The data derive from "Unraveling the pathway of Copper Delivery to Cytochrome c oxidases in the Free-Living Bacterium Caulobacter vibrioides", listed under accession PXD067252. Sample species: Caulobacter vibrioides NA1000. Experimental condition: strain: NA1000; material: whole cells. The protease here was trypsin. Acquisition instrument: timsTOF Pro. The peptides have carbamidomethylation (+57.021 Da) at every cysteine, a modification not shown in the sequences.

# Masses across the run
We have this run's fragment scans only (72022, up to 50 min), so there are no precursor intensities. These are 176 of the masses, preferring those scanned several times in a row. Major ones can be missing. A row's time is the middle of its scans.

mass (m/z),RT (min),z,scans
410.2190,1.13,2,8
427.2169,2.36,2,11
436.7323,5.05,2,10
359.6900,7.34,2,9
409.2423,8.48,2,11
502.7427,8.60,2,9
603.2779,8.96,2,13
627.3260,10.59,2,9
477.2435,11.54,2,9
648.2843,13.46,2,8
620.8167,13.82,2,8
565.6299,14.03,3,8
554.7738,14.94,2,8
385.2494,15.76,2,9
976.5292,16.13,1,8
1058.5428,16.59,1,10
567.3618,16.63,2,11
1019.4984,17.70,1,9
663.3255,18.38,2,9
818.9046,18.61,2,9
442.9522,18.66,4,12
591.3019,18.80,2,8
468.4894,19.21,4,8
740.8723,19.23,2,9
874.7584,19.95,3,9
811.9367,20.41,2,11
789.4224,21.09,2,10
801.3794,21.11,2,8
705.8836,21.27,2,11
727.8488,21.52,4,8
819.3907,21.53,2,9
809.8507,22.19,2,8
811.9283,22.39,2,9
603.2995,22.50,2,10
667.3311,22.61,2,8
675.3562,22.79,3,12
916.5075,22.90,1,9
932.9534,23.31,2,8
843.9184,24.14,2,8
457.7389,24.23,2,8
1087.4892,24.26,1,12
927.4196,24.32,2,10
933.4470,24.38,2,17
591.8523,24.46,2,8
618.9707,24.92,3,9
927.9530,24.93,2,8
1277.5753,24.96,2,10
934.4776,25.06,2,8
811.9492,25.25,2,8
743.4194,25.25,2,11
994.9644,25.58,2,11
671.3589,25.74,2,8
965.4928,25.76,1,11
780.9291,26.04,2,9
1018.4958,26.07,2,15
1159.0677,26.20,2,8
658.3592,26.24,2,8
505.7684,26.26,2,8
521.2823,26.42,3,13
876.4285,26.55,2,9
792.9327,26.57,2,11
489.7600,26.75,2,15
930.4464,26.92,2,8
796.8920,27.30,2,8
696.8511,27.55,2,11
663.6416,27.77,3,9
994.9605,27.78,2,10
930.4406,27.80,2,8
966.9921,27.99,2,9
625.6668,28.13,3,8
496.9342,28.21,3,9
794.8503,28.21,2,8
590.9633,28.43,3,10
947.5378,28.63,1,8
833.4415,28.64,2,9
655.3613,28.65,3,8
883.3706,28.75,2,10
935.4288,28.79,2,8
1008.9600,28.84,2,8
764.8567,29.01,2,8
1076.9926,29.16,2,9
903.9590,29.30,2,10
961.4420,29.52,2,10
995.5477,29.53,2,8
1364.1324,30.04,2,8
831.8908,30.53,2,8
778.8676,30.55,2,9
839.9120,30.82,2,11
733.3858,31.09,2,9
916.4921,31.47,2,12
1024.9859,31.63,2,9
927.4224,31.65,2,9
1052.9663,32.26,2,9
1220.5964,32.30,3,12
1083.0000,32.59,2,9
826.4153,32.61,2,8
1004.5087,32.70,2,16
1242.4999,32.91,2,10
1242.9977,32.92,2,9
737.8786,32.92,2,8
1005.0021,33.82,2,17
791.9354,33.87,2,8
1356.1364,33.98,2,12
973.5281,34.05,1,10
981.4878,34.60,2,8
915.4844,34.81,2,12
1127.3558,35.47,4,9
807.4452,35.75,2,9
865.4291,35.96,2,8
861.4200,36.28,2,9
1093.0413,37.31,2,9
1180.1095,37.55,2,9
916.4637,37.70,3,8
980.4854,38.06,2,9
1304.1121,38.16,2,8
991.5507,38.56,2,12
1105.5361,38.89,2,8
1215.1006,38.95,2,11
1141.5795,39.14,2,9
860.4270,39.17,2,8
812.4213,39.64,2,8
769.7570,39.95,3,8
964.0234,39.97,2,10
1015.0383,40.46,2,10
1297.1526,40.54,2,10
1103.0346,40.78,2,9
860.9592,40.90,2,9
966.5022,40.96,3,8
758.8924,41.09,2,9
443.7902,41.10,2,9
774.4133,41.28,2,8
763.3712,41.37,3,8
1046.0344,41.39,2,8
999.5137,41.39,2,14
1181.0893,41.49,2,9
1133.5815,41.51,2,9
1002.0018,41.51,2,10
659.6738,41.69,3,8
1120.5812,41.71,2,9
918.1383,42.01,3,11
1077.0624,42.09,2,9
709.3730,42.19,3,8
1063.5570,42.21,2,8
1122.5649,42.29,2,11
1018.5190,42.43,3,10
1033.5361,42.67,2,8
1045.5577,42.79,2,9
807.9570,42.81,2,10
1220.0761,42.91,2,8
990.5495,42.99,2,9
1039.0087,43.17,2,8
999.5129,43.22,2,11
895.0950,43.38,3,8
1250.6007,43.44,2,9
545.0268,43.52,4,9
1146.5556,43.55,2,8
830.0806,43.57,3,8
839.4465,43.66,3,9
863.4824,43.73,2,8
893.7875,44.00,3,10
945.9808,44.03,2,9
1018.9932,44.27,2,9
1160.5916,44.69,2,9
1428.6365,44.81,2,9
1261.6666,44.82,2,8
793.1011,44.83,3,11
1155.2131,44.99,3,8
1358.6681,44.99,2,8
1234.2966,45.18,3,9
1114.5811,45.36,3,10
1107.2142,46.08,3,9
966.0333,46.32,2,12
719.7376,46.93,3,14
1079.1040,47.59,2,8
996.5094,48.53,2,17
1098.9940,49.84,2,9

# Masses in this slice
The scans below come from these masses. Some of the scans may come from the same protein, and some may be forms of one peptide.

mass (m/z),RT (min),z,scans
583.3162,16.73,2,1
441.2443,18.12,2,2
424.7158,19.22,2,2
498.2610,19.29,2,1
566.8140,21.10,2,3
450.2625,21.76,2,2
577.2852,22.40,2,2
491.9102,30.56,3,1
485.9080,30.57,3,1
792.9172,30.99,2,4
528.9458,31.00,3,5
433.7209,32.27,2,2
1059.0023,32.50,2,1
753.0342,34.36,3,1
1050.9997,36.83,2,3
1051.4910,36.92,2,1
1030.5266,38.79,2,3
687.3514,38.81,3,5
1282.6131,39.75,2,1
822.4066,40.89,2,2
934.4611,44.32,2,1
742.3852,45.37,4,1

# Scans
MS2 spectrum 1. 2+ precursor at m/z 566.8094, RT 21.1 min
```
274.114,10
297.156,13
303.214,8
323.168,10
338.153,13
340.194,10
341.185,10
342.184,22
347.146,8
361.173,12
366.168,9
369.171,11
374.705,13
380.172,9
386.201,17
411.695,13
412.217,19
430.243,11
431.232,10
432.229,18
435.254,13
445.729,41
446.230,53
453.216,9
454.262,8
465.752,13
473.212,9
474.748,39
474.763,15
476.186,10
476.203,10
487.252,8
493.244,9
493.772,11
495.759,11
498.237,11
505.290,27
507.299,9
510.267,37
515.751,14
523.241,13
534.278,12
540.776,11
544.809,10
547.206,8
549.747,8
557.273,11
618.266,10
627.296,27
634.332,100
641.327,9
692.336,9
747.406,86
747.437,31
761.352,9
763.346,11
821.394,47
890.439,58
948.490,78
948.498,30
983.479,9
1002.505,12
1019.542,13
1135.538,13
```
Candidate: LASNLEAMKR
How sure: 99%
Source protein: DUF4199 domain-containing protein (CCNA_01133, A0A0H3C5P5)
Marked peaks: {"y2+": 303.214, "b4+": 386.201, "y7++": 431.232, "y8++": 474.748, "y4+": 505.290, "y9++": 510.267, "y5+": 634.332, "y8+": 948.490, "y9-NH3+": 1002.505}

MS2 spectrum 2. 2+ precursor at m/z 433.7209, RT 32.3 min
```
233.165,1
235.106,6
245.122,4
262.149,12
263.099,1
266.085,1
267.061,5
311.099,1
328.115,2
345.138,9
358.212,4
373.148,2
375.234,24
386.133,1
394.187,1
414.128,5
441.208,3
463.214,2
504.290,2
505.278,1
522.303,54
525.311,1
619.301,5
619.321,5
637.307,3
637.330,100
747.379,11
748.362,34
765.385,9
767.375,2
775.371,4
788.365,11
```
Candidate: NETFVTR
How sure: 65%
Source protein: DUF4198 domain-containing protein (CCNA_03157, A0A0H3CE32), if the peptide is right
Marked peaks: {"b3-NH3+": 328.115, "b3+": 345.138, "y3-NH3+": 358.212, "y3+": 375.234, "y4-H2O+": 504.290, "y4-NH3+": 505.278, "y4+": 522.303}

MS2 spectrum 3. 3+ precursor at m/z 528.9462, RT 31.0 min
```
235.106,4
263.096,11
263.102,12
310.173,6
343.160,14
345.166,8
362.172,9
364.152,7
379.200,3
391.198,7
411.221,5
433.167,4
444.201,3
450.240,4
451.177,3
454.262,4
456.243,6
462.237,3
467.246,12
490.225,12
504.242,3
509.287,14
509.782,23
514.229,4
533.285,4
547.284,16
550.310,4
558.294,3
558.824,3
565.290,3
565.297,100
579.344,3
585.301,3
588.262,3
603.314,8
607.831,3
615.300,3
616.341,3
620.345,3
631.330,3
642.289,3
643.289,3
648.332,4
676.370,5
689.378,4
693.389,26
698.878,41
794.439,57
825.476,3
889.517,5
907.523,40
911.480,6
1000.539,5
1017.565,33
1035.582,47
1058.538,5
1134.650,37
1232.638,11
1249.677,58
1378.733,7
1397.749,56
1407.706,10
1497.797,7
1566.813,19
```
Candidate: STFDVQLTKPGTYK
How sure: 99%
Source protein: DUF4198 domain-containing protein (CCNA_03157, A0A0H3CE32)
Marked peaks: {"int. FD-CO": 235.106, "int. FD": 263.102, "y2+": 310.173, "int. DVQ": 343.160, "int. FDV": 362.172, "int. TFD": 364.152, "y3+": 411.221, "b4-H2O+": 433.167, "y4-H2O+": 450.240, "b4+": 451.177, "y8++": 454.262, "int. DVQL": 456.243, "int. FDVQ": 490.225, "y9-H2O++": 509.287, "y9-NH3++": 509.782, "y5-H2O+": 547.284, "y10-H2O++": 558.824, "y5+": 565.297, "y11-H2O++": 616.341, "y6-NH3+": 676.370, "y6+": 693.389, "y12++": 698.878, "y7+": 794.439, "y8-H2O+": 889.517, "y8+": 907.523, "y9-H2O+": 1017.565, "y9+": 1035.582, "y10+": 1134.650, "y11-NH3+": 1232.638, "y11+": 1249.677, "y12-H2O+": 1378.733, "y13+": 1497.797}

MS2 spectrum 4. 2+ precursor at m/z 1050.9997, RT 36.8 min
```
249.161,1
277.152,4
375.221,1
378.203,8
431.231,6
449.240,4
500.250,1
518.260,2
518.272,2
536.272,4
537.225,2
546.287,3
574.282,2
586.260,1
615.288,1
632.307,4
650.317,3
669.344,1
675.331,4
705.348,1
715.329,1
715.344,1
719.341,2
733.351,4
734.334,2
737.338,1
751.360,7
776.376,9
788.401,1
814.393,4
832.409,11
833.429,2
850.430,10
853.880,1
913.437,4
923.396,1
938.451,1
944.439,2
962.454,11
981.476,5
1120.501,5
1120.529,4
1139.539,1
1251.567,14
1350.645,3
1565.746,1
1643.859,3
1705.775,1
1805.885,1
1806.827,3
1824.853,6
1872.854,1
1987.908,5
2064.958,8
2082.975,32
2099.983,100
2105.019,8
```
Candidate: IYTASNTVMASWTENGEVK
How sure: 99%
Source protein: DUF4198 domain-containing protein (CCNA_03157, A0A0H3CE32)
Marked peaks: {"a2+": 249.161, "b2+": 277.152, "y3+": 375.221, "b3+": 378.203, "b4-H2O+": 431.231, "b4+": 449.240, "b5-H2O+": 518.260, "b5+": 536.272, "y5+": 546.287, "b6-H2O+": 632.307, "b6+": 650.317, "y6+": 675.331, "b7-H2O+": 733.351, "b7-NH3+": 734.334, "b7+": 751.360, "y7+": 776.376, "b8-H2O+": 832.409, "b8+": 850.430, "y16-NH3++": 853.880, "y8-H2O+": 944.439, "y8+": 962.454, "b9+": 981.476, "y10+": 1120.529, "b11+": 1139.539, "y11+": 1251.567, "y12+": 1350.645, "y14+": 1565.746, "y16-H2O+": 1705.775, "y17-H2O+": 1806.827, "y17+": 1824.853, "y18+": 1987.908}

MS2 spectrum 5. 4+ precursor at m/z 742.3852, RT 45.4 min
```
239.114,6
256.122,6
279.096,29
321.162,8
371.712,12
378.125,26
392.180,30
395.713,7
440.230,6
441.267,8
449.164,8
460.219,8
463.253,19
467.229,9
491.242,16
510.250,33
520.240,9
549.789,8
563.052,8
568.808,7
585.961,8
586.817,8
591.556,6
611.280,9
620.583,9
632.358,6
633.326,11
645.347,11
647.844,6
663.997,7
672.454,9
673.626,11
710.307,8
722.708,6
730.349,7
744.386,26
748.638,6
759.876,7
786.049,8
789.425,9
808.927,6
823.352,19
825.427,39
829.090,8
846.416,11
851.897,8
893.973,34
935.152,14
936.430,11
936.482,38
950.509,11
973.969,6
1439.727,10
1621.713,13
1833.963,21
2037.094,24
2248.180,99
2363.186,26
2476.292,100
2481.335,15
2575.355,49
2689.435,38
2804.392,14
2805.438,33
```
Candidate: YDLVLDPNHLGLTIHESIGHPLELDR
How sure: 99%
Source protein: Zinc metalloprotease (CCNA_02914, A0A0H3CAA6)
Marked peaks: {"b2+": 279.096, "y6++": 371.712, "b3+": 392.180, "y7++": 440.230, "int. DLVL": 441.267, "a4+": 463.253, "b4+": 491.242, "y10++": 568.808, "y11++": 633.326, "y5+": 645.347, "y14++": 808.927, "y16++": 893.973, "y25+++": 935.152, "y8+": 936.482, "y17++": 950.509, "y18+": 2037.094, "y20+": 2248.180, "y21+": 2363.186, "y22+": 2476.292, "y23+": 2575.355}

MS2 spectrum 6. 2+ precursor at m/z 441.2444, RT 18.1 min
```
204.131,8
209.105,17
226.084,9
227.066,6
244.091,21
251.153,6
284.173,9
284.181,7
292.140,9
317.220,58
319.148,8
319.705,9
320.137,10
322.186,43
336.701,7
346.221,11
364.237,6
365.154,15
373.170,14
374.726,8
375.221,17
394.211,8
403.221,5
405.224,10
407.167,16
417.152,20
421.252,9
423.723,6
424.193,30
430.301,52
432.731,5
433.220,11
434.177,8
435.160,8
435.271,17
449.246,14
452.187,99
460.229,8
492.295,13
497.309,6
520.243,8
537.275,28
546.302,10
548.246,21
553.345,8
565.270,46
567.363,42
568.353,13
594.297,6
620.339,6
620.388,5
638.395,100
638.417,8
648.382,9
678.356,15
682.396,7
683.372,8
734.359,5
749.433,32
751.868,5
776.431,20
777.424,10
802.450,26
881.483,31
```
Candidate: DQAHILGK
How sure: 99%
Source protein: Zinc metalloprotease (CCNA_02914, A0A0H3CAA6)
Marked peaks: {"y2+": 204.131, "b2-H2O+": 226.084, "b2-NH3+": 227.066, "b2+": 244.091, "y5++": 284.181, "y3+": 317.220, "y6++": 319.705, "int. AHI": 322.186, "y7-NH3++": 375.221, "int. HILG": 421.252, "a4+": 424.193, "y4+": 430.301, "prec-NH3++": 432.731, "b4-H2O+": 434.177, "b4-NH3+": 435.160, "int. AHIL": 435.271, "b4+": 452.187, "a5+": 537.275, "b5-NH3+": 548.246, "b5+": 565.270, "y5+": 567.363, "y6+": 638.395, "b6+": 678.356, "y7-NH3+": 749.433, "prec+": 881.483}

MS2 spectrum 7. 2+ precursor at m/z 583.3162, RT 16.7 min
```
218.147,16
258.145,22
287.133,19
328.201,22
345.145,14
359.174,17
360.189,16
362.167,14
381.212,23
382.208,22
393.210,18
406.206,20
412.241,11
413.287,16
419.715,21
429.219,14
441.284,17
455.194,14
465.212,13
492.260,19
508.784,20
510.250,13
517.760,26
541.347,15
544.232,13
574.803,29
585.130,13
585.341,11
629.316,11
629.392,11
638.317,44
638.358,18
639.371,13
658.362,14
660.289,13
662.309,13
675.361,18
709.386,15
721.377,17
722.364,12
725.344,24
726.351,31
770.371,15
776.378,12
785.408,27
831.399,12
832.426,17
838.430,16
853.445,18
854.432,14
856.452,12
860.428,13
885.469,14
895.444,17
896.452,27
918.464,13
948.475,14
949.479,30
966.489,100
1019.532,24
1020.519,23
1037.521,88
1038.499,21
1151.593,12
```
Candidate: KAAGLSGAEYAK
How sure: 99%
Source protein: DUF4199 domain-containing protein (CCNA_01133, A0A0H3C5P5)
Marked peaks: {"y2+": 218.147, "int. GLS": 258.145, "b4+": 328.201, "y3+": 381.212, "b9++": 393.210, "a5+": 413.287, "y8++": 419.715, "b5+": 441.284, "y4+": 510.250, "prec-NH3++": 574.803, "b7+": 585.341, "y6+": 638.317, "b8-H2O+": 638.358, "y7+": 725.344, "b9+": 785.408, "y8+": 838.430, "y9+": 895.444, "b10+": 948.475, "y10-NH3+": 949.479, "y10+": 966.489, "b11+": 1019.532, "y11-NH3+": 1020.519, "y11+": 1037.521}

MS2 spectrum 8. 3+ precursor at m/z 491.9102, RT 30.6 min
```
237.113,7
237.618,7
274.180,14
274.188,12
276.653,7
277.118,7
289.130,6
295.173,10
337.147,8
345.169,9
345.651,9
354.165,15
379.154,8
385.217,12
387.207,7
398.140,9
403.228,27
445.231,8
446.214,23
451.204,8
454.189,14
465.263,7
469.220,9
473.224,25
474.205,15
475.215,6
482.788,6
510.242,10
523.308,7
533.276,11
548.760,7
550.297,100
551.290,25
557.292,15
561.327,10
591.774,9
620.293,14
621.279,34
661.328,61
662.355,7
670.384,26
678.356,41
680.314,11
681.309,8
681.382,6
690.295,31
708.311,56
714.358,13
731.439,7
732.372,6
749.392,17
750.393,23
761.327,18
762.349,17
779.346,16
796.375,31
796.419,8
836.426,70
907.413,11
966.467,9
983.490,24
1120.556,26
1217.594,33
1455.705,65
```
Candidate: QGAPHFSAQFEVR
How sure: 99%
Source protein: Acyl-CoA thioesterase II (CCNA_02557, A0A0H3CCF3)
Marked peaks: {"b5-H2O++": 237.113, "y2+": 274.188, "int. FE": 277.118, "b4-NH3+": 337.147, "b7-H2O++": 354.165, "y3-H2O+": 385.217, "y3+": 403.228, "int. PHFS": 469.220, "b5-H2O+": 473.224, "b5-NH3+": 474.205, "y4-NH3+": 533.276, "y4+": 550.297, "b11-H2O++": 591.774, "b6-H2O+": 620.293, "b6-NH3+": 621.279, "y5-NH3+": 661.328, "y5+": 678.356, "b7-NH3+": 708.311, "y6-NH3+": 732.372, "y6+": 749.392, "b8-NH3+": 779.346, "b8+": 796.375, "y7+": 836.426, "b9-NH3+": 907.413, "y8-NH3+": 966.467, "y8+": 983.490, "y9+": 1120.556, "y10+": 1217.594}

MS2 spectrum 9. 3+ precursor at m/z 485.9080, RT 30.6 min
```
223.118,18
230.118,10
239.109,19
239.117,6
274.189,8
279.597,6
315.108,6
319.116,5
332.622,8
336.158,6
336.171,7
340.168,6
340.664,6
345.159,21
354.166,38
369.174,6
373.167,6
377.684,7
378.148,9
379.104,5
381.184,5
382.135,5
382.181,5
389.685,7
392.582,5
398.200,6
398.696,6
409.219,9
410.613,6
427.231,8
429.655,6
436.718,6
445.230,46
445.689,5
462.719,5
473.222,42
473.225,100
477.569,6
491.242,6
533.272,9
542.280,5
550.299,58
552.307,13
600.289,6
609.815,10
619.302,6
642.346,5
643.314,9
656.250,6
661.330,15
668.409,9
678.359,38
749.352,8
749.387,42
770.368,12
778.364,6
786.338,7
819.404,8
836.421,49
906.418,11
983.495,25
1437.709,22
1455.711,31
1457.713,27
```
Candidate: unassigned

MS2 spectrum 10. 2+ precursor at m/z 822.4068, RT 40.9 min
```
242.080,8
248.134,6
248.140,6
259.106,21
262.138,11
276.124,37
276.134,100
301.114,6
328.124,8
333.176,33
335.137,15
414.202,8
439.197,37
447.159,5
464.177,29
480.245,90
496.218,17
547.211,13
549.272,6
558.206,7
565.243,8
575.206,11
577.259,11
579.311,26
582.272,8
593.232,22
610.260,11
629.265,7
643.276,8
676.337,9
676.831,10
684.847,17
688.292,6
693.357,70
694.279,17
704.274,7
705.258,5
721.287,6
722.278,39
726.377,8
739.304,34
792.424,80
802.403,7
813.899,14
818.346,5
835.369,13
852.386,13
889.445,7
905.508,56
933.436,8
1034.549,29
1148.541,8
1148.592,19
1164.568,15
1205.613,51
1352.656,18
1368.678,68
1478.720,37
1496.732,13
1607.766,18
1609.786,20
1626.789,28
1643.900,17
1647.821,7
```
Candidate: FQYGNEIVNVFADK
How sure: 99%
Source protein: Zinc metalloprotease (CCNA_02914, A0A0H3CAA6)
Marked peaks: {"a2+": 248.140, "b2-NH3+": 259.106, "y2+": 262.138, "b2+": 276.134, "int. GNE": 301.114, "y3+": 333.176, "int. YGN": 335.137, "b3+": 439.197, "int. YGNE": 464.177, "y4+": 480.245, "b4+": 496.218, "y5+": 579.311, "b5-NH3+": 593.232, "b5+": 610.260, "y12++": 684.847, "y6+": 693.357, "b6-H2O+": 721.287, "b6-NH3+": 722.278, "b6+": 739.304, "y7+": 792.424, "prec-NH3++": 813.899, "b7+": 852.386, "y8+": 905.508, "b8-H2O+": 933.436, "y9+": 1034.549, "y10+": 1148.592, "b10+": 1164.568, "y11+": 1205.613, "y12+": 1368.678, "y13-H2O+": 1478.720, "y13+": 1496.732}

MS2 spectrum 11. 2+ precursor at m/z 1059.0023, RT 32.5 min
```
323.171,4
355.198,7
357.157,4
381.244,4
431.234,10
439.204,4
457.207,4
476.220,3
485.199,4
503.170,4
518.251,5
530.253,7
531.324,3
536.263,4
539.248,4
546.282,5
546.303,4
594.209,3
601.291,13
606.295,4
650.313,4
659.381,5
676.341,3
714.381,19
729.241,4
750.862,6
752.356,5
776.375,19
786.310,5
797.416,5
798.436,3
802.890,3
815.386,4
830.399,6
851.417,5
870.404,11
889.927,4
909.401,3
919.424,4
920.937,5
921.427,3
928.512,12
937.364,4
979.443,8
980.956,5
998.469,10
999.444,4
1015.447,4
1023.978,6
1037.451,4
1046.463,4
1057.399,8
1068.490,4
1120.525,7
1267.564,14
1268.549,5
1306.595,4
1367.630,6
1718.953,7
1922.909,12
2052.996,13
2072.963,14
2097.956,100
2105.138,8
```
Relative to scan 4, this peptide measures about 16.01 Da heavier. Recurring here: that scan's b5+, b6+, y5+, y7+ and y10+. Moved by the same mass: scan 4's y11+ to 1267.564.
Candidate: IYTASNTVM[Oxidation]ASWTENGEVK
How sure: 90%
Source protein: DUF4198 domain-containing protein (CCNA_03157, A0A0H3CE32)
Marked peaks: {"b4-H2O+": 431.234, "b5-H2O+": 518.251, "b5+": 536.263, "y5+": 546.282, "b6+": 650.313, "y7+": 776.375, "y16++": 870.404, "y17++": 920.937, "b9-H2O+": 979.443, "b10+": 1068.490, "y10+": 1120.525, "y11+": 1267.564}

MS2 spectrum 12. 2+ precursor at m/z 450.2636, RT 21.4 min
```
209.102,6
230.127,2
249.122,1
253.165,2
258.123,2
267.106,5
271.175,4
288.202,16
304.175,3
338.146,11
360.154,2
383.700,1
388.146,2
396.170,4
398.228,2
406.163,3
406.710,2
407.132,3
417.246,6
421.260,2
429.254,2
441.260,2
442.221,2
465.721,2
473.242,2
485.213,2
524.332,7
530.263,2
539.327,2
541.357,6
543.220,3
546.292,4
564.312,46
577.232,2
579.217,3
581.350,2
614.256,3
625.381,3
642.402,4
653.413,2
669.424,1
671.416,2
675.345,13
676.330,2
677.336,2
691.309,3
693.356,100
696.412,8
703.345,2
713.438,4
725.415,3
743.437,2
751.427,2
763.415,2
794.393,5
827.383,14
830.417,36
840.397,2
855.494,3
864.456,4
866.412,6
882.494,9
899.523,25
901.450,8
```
Candidate: WATPIRR
How sure: 70%
Source protein: Zinc metalloprotease (CCNA_02914, A0A0H3CAA6), if the peptide is right
Marked peaks: {"a2+": 230.127, "b2+": 258.123, "prec-H2O++": 441.260, "y4-NH3+": 524.332, "y4+": 541.357, "y5-NH3+": 625.381, "y5+": 642.402, "y6-NH3+": 696.412, "y6+": 713.438, "b6+": 725.415, "prec+": 899.523}
Further peaks fit a co-eluting peptide: AHEFELR (2+, m/z 451.23): b2+ 209.102, y2+ 288.202, b3+ 338.146, y3+ 417.246, b4+ 485.213, y4+ 564.312, b5+ 614.256, y5+ 693.356, y6+ 830.417

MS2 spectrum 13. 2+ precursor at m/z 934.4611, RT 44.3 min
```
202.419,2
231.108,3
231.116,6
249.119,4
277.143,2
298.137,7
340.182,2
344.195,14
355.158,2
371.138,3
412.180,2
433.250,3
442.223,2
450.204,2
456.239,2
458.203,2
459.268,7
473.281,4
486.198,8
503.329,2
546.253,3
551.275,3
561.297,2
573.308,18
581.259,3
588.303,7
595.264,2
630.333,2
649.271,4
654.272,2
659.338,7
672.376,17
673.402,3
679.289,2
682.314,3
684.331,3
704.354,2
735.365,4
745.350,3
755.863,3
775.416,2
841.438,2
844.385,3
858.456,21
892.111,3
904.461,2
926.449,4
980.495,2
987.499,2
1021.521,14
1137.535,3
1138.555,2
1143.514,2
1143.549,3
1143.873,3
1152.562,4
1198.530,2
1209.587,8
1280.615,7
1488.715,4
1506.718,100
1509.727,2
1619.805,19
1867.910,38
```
Candidate: FTLPEAGMYWVNANVR
How sure: 99%
Source protein: DUF4198 domain-containing protein (CCNA_03157, A0A0H3CE32)
Marked peaks: {"b2-H2O+": 231.116, "b2+": 249.119, "int. PEA": 298.137, "b3-H2O+": 344.195, "b4+": 459.268, "int. PEAGM": 486.198, "y5+": 573.308, "b5+": 588.303, "b6+": 659.338, "y6+": 672.376, "y13-NH3++": 745.350, "y7-NH3+": 841.438, "y7+": 858.456, "y8+": 1021.521, "y9+": 1152.562, "y10+": 1209.587, "y11+": 1280.615, "y13-H2O+": 1488.715, "y13+": 1506.718, "y14+": 1619.805, "prec+": 1867.910}

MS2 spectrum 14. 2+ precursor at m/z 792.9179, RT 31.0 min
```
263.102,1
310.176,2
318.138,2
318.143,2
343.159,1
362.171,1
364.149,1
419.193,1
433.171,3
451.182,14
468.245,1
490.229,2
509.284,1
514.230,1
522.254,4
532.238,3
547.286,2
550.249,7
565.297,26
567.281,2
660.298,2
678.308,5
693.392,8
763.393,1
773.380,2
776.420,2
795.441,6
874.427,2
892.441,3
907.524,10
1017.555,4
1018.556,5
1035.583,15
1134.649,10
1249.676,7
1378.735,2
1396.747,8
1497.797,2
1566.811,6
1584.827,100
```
The same neutral mass as scan 3, at another charge and at about the same time. Recurring here: that scan's y2+, y5+, y6+, y8+, y9+, y10+, y11+ and y13+.
Candidate: STFDVQLTKPGTYK
How sure: 99%
Source protein: DUF4198 domain-containing protein (CCNA_03157, A0A0H3CE32)
Marked peaks: {"int. FD": 263.102, "y2+": 310.176, "b3-H2O+": 318.143, "int. DVQ": 343.159, "int. FDV": 362.171, "int. TFD": 364.149, "int. PGTY": 419.193, "b4-H2O+": 433.171, "b4+": 451.182, "y4+": 468.245, "int. FDVQ": 490.229, "y9-H2O++": 509.284, "a5+": 522.254, "b5-H2O+": 532.238, "y5-H2O+": 547.286, "b5+": 550.249, "y5+": 565.297, "b6-H2O+": 660.298, "b6+": 678.308, "y6+": 693.392, "b7-H2O+": 773.380, "b8-H2O+": 874.427, "b8+": 892.441, "y8+": 907.524, "y9-NH3+": 1018.556, "y9+": 1035.583, "y10+": 1134.649, "y11+": 1249.676, "y12-H2O+": 1378.735, "y12+": 1396.747, "y13+": 1497.797, "prec+": 1584.827}

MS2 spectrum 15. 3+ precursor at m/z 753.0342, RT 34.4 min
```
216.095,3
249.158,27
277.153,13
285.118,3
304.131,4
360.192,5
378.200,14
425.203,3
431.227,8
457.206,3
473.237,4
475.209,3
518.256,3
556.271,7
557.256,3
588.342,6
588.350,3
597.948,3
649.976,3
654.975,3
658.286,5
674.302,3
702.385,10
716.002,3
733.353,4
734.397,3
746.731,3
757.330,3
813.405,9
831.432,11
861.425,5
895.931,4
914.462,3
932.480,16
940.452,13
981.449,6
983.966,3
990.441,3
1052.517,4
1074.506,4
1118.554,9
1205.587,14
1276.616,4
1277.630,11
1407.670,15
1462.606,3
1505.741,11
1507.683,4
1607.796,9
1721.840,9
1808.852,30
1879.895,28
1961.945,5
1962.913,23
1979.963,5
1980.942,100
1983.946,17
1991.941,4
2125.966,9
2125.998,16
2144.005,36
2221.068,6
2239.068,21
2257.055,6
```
Compared with scan 4, this peptide measures about 156.10 Da heavier. Recurring here: that scan's b2+ and b3+. Shifted by that mass: that scan's y5+ to 702.385 (y6+ here), y6+ to 831.432 (y7+ here), y7+ to 932.480 (y8+ here), y8+ to 1118.554 (y9+ here), y10+ to 1276.616 (y11+ here).
Candidate: IYTASNTVMASWTENGEVKR
How sure: 99%
Source protein: DUF4198 domain-containing protein (CCNA_03157, A0A0H3CE32)
Marked peaks: {"int. NT": 216.095, "a2+": 249.158, "b2+": 277.153, "b3-H2O+": 360.192, "b3+": 378.200, "b4-H2O+": 431.227, "b5-H2O+": 518.256, "y5+": 588.350, "y6+": 702.385, "b7-H2O+": 733.353, "y7+": 831.432, "y15++": 861.425, "y16-H2O++": 895.931, "y8-H2O+": 914.462, "y8+": 932.480, "y17++": 940.452, "b10+": 1052.517, "y9+": 1118.554, "y10+": 1205.587, "y11+": 1276.616, "y12+": 1407.670, "y14+": 1607.796, "y15+": 1721.840, "y16+": 1808.852, "y17+": 1879.895, "y18-H2O+": 1962.913, "y18+": 1980.942, "y19-H2O+": 2125.998, "y19+": 2144.005}

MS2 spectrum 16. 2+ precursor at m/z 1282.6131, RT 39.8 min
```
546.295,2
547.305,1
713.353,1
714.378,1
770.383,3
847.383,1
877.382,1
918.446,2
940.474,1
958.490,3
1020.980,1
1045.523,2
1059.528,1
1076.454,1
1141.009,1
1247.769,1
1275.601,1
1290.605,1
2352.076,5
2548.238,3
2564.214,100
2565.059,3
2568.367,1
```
Candidate: VIAN[Deamidated]GAWGFAATNNMSPESVAQTAR
How sure: 85%
Source protein: Zinc metalloprotease (CCNA_02914, A0A0H3CAA6)
Marked peaks: {"y5+": 546.295, "b7+": 713.353, "y7-H2O+": 714.378, "b8+": 770.383, "y9-H2O+": 940.474, "y9+": 958.490, "y10+": 1045.523, "b11+": 1059.528, "y22++": 1141.009, "y12+": 1290.605, "y23+": 2352.076, "prec+": 2564.214}

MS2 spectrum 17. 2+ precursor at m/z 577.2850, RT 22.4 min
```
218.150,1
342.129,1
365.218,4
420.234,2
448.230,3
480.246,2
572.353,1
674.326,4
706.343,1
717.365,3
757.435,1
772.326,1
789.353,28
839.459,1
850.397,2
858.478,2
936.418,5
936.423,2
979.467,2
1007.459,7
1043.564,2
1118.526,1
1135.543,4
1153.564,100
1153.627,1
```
Candidate: FRGSPEDFAK
How sure: 99%
Source protein: DUF4198 domain-containing protein (CCNA_03157, A0A0H3CE32)
Marked peaks: {"y2+": 218.150, "int. PED": 342.129, "y3+": 365.218, "a4+": 420.234, "b4+": 448.230, "y4+": 480.246, "b6+": 674.326, "y6+": 706.343, "b7-NH3+": 772.326, "b7+": 789.353, "y8+": 850.397, "b8+": 936.423, "a9+": 979.467, "b9+": 1007.459, "prec+": 1153.564}

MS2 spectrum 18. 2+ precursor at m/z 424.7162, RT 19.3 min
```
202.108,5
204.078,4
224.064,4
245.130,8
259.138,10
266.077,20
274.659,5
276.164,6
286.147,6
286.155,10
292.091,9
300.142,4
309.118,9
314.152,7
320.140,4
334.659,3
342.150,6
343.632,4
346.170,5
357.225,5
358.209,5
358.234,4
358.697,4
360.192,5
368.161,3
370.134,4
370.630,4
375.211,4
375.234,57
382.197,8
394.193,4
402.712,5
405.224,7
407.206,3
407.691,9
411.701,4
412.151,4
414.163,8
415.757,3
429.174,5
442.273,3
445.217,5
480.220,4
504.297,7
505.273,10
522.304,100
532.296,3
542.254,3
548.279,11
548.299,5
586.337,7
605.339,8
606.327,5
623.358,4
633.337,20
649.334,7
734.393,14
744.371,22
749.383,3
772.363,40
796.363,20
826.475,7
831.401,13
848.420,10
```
Candidate: NE[Dehydrated]TFVTR
How sure: 70%
Competing matches: NET[Dehydrated]FVTR [20%]
The site of the modification is ambiguous.
Source protein: DUF4198 domain-containing protein (CCNA_03157, A0A0H3CE32)
Marked peaks, assuming the first: {"y2-NH3+": 259.138, "y2+": 276.164, "b3-H2O+": 309.118, "y3-H2O+": 357.225, "y3-NH3+": 358.209, "y3+": 375.234, "y4-H2O+": 504.297, "y4-NH3+": 505.273, "y4+": 522.304, "y5-H2O+": 605.339, "y5-NH3+": 606.327, "y5+": 623.358, "y6+": 734.393}

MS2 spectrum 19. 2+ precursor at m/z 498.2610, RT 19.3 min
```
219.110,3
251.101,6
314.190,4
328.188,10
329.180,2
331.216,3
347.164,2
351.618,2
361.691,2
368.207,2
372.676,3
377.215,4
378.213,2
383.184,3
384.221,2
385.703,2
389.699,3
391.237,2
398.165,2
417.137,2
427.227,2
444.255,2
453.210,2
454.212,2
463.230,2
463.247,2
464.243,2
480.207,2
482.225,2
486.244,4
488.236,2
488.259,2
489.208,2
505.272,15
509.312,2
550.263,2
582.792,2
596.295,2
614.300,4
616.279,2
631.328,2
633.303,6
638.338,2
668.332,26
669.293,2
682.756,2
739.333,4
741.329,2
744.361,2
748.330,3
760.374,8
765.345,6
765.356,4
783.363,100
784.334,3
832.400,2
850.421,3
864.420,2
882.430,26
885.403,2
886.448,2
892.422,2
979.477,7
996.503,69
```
Candidate: LVDYQTTR
How sure: 99%
Source protein: Zinc metalloprotease (CCNA_02914, A0A0H3CAA6)
Marked peaks: {"b3+": 328.188, "y3+": 377.215, "y6-H2O++": 383.184, "y4+": 505.272, "y5+": 668.332, "y6-H2O+": 765.356, "y6+": 783.363, "y7-H2O+": 864.420, "y7+": 882.430}

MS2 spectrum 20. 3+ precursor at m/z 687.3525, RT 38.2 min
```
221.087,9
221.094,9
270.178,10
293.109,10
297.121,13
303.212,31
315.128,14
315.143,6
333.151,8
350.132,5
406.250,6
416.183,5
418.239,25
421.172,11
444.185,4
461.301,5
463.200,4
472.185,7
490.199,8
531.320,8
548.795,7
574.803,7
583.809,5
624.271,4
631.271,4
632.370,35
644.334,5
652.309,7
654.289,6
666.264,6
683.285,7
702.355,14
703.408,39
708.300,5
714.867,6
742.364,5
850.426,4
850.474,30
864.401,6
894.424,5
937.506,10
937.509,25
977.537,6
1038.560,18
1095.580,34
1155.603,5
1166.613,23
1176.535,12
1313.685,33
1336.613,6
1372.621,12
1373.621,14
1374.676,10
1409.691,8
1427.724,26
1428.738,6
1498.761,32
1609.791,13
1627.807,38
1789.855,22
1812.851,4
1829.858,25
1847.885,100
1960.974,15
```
Candidate: VLGYEANFAGTSFATLDKR
How sure: 99%
Source protein: Zinc metalloprotease (CCNA_02914, A0A0H3CAA6)
Marked peaks: {"b3+": 270.178, "int. EAN-H2O": 297.121, "y2+": 303.212, "int. EAN": 315.128, "int. GYE": 350.132, "y3+": 418.239, "int. GYEA": 421.172, "y4+": 531.320, "y11-H2O++": 574.803, "y11++": 583.809, "y5+": 632.370, "y6+": 703.408, "y7+": 850.474, "b8+": 894.424, "y8+": 937.509, "y9+": 1038.560, "y10+": 1095.580, "y11+": 1166.613, "y12+": 1313.685, "y13+": 1427.724, "y13+ isotope": 1428.738, "y14+": 1498.761, "y15-H2O+": 1609.791, "y15+": 1627.807, "y17-H2O+": 1829.858, "y17+": 1847.885, "y18+": 1960.974}

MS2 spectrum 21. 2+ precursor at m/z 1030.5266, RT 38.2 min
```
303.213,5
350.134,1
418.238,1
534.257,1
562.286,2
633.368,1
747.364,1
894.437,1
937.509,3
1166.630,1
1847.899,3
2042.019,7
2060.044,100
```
Same neutral mass as scan 20, at another charge and at about the same time. Shared peaks include scan 20's b8+, y2+, y3+, y8+, y11+ and y17+.
Candidate: VLGYEANFAGTSFATLDKR
How sure: 90%
Source protein: Zinc metalloprotease (CCNA_02914, A0A0H3CAA6)
Marked peaks: {"y2+": 303.213, "y3+": 418.238, "b5+": 562.286, "b7+": 747.364, "b8+": 894.437, "y8+": 937.509, "y11+": 1166.630, "y17+": 1847.899, "prec+": 2060.044}

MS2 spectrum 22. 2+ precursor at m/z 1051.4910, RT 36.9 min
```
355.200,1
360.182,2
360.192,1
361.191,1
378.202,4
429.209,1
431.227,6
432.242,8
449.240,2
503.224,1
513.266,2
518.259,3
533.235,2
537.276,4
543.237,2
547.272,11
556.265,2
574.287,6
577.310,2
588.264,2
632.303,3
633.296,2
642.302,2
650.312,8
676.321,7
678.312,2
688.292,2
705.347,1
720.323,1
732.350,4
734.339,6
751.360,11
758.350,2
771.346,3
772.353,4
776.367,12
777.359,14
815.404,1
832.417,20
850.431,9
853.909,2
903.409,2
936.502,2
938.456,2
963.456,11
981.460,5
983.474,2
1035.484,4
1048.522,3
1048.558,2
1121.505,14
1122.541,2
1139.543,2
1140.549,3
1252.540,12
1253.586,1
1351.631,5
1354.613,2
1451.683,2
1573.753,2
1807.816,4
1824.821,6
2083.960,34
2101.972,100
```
Compared with scan 4, this peptide measures about 0.98 Da heavier. Recurring here: that scan's b3+, b4+, b6+, b7+, b8+, b9+ and b11+. Shifted by that mass: scan 4's y5+ to 547.272, y6+ to 676.321, y7+ to 777.359, y8+ to 963.456, y10+ to 1121.505.
Candidate: IYTASNTVMASWTEN[Deamidated]GEVK
How sure: 98%
Source protein: DUF4198 domain-containing protein (CCNA_03157, A0A0H3CE32)
Marked peaks: {"b3-H2O+": 360.192, "b3+": 378.202, "b4-H2O+": 431.227, "y4+": 432.242, "b4+": 449.240, "b5-H2O+": 518.259, "y5+": 547.272, "b6-H2O+": 632.303, "b6-NH3+": 633.296, "b6+": 650.312, "y6+": 676.321, "b7-NH3+": 734.339, "b7+": 751.360, "y7+": 777.359, "b8-H2O+": 832.417, "b8+": 850.431, "y8+": 963.456, "b9+": 981.460, "b10-NH3+": 1035.484, "y10+": 1121.505, "b11+": 1139.543, "y11+": 1252.540, "y12+": 1351.631, "y17-H2O+": 1807.816, "prec+": 2101.972}

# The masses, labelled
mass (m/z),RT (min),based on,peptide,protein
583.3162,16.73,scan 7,KAAGLSGAEYAK,DUF4199 domain-containing protein (A0A0H3C5P5)
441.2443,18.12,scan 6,DQAHILGK,Zinc metalloprotease (A0A0H3CAA6)
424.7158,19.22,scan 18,NE[Dehydrated]TFVTR (site uncertain),DUF4198 domain-containing protein (A0A0H3CE32)
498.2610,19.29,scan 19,LVDYQTTR,Zinc metalloprotease (A0A0H3CAA6)
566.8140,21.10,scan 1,LASNLEAMKR,DUF4199 domain-containing protein (A0A0H3C5P5)
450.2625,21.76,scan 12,WATPIRR (uncertain),"Zinc metalloprotease (A0A0H3CAA6), if the peptide is right"
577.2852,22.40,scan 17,FRGSPEDFAK,DUF4198 domain-containing protein (A0A0H3CE32)
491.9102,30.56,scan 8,QGAPHFSAQFEVR,Acyl-CoA thioesterase II (A0A0H3CCF3)
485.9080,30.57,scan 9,unlabelled,-
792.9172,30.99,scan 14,STFDVQLTKPGTYK,DUF4198 domain-containing protein (A0A0H3CE32)
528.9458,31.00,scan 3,STFDVQLTKPGTYK,DUF4198 domain-containing protein (A0A0H3CE32)
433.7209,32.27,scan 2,NETFVTR (uncertain),"DUF4198 domain-containing protein (A0A0H3CE32), if the peptide is right"
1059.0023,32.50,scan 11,IYTASNTVM[Oxidation]ASWTENGEVK,DUF4198 domain-containing protein (A0A0H3CE32)
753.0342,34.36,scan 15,IYTASNTVMASWTENGEVKR,DUF4198 domain-containing protein (A0A0H3CE32)
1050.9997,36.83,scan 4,IYTASNTVMASWTENGEVK,DUF4198 domain-containing protein (A0A0H3CE32)
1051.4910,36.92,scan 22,IYTASNTVMASWTEN[Deamidated]GEVK,DUF4198 domain-containing protein (A0A0H3CE32)
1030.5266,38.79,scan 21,VLGYEANFAGTSFATLDKR,Zinc metalloprotease (A0A0H3CAA6)
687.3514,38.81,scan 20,VLGYEANFAGTSFATLDKR,Zinc metalloprotease (A0A0H3CAA6)
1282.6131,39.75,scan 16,VIAN[Deamidated]GAWGFAATNNMSPESVAQTAR,Zinc metalloprotease (A0A0H3CAA6)
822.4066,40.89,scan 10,FQYGNEIVNVFADK,Zinc metalloprotease (A0A0H3CAA6)
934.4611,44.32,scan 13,FTLPEAGMYWVNANVR,DUF4198 domain-containing protein (A0A0H3CE32)
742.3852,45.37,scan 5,YDLVLDPNHLGLTIHESIGHPLELDR,Zinc metalloprotease (A0A0H3CAA6)

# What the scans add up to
- Scans 1 and 7: 2 peptides of DUF4199 domain-containing protein (CCNA_01133, A0A0H3C5P5). These scans cover residues 114-135 of its 176 residues.
- Scans 3, 4, 11, 13, 14, 15, 17, 18 and 22: 6 peptides of DUF4198 domain-containing protein (CCNA_03157, A0A0H3CE32). These scans cover residues 93-136, 154-160 and 236-251 of its 294 residues. Scan 2 may belong here too.
- Scans 5, 6, 10, 16, 19, 20 and 21: 6 peptides of Zinc metalloprotease (CCNA_02914, A0A0H3CAA6). These scans cover residues 93-117, 291-335, 339-352 and 381-396 of its 543 residues. Scan 12 may belong here too.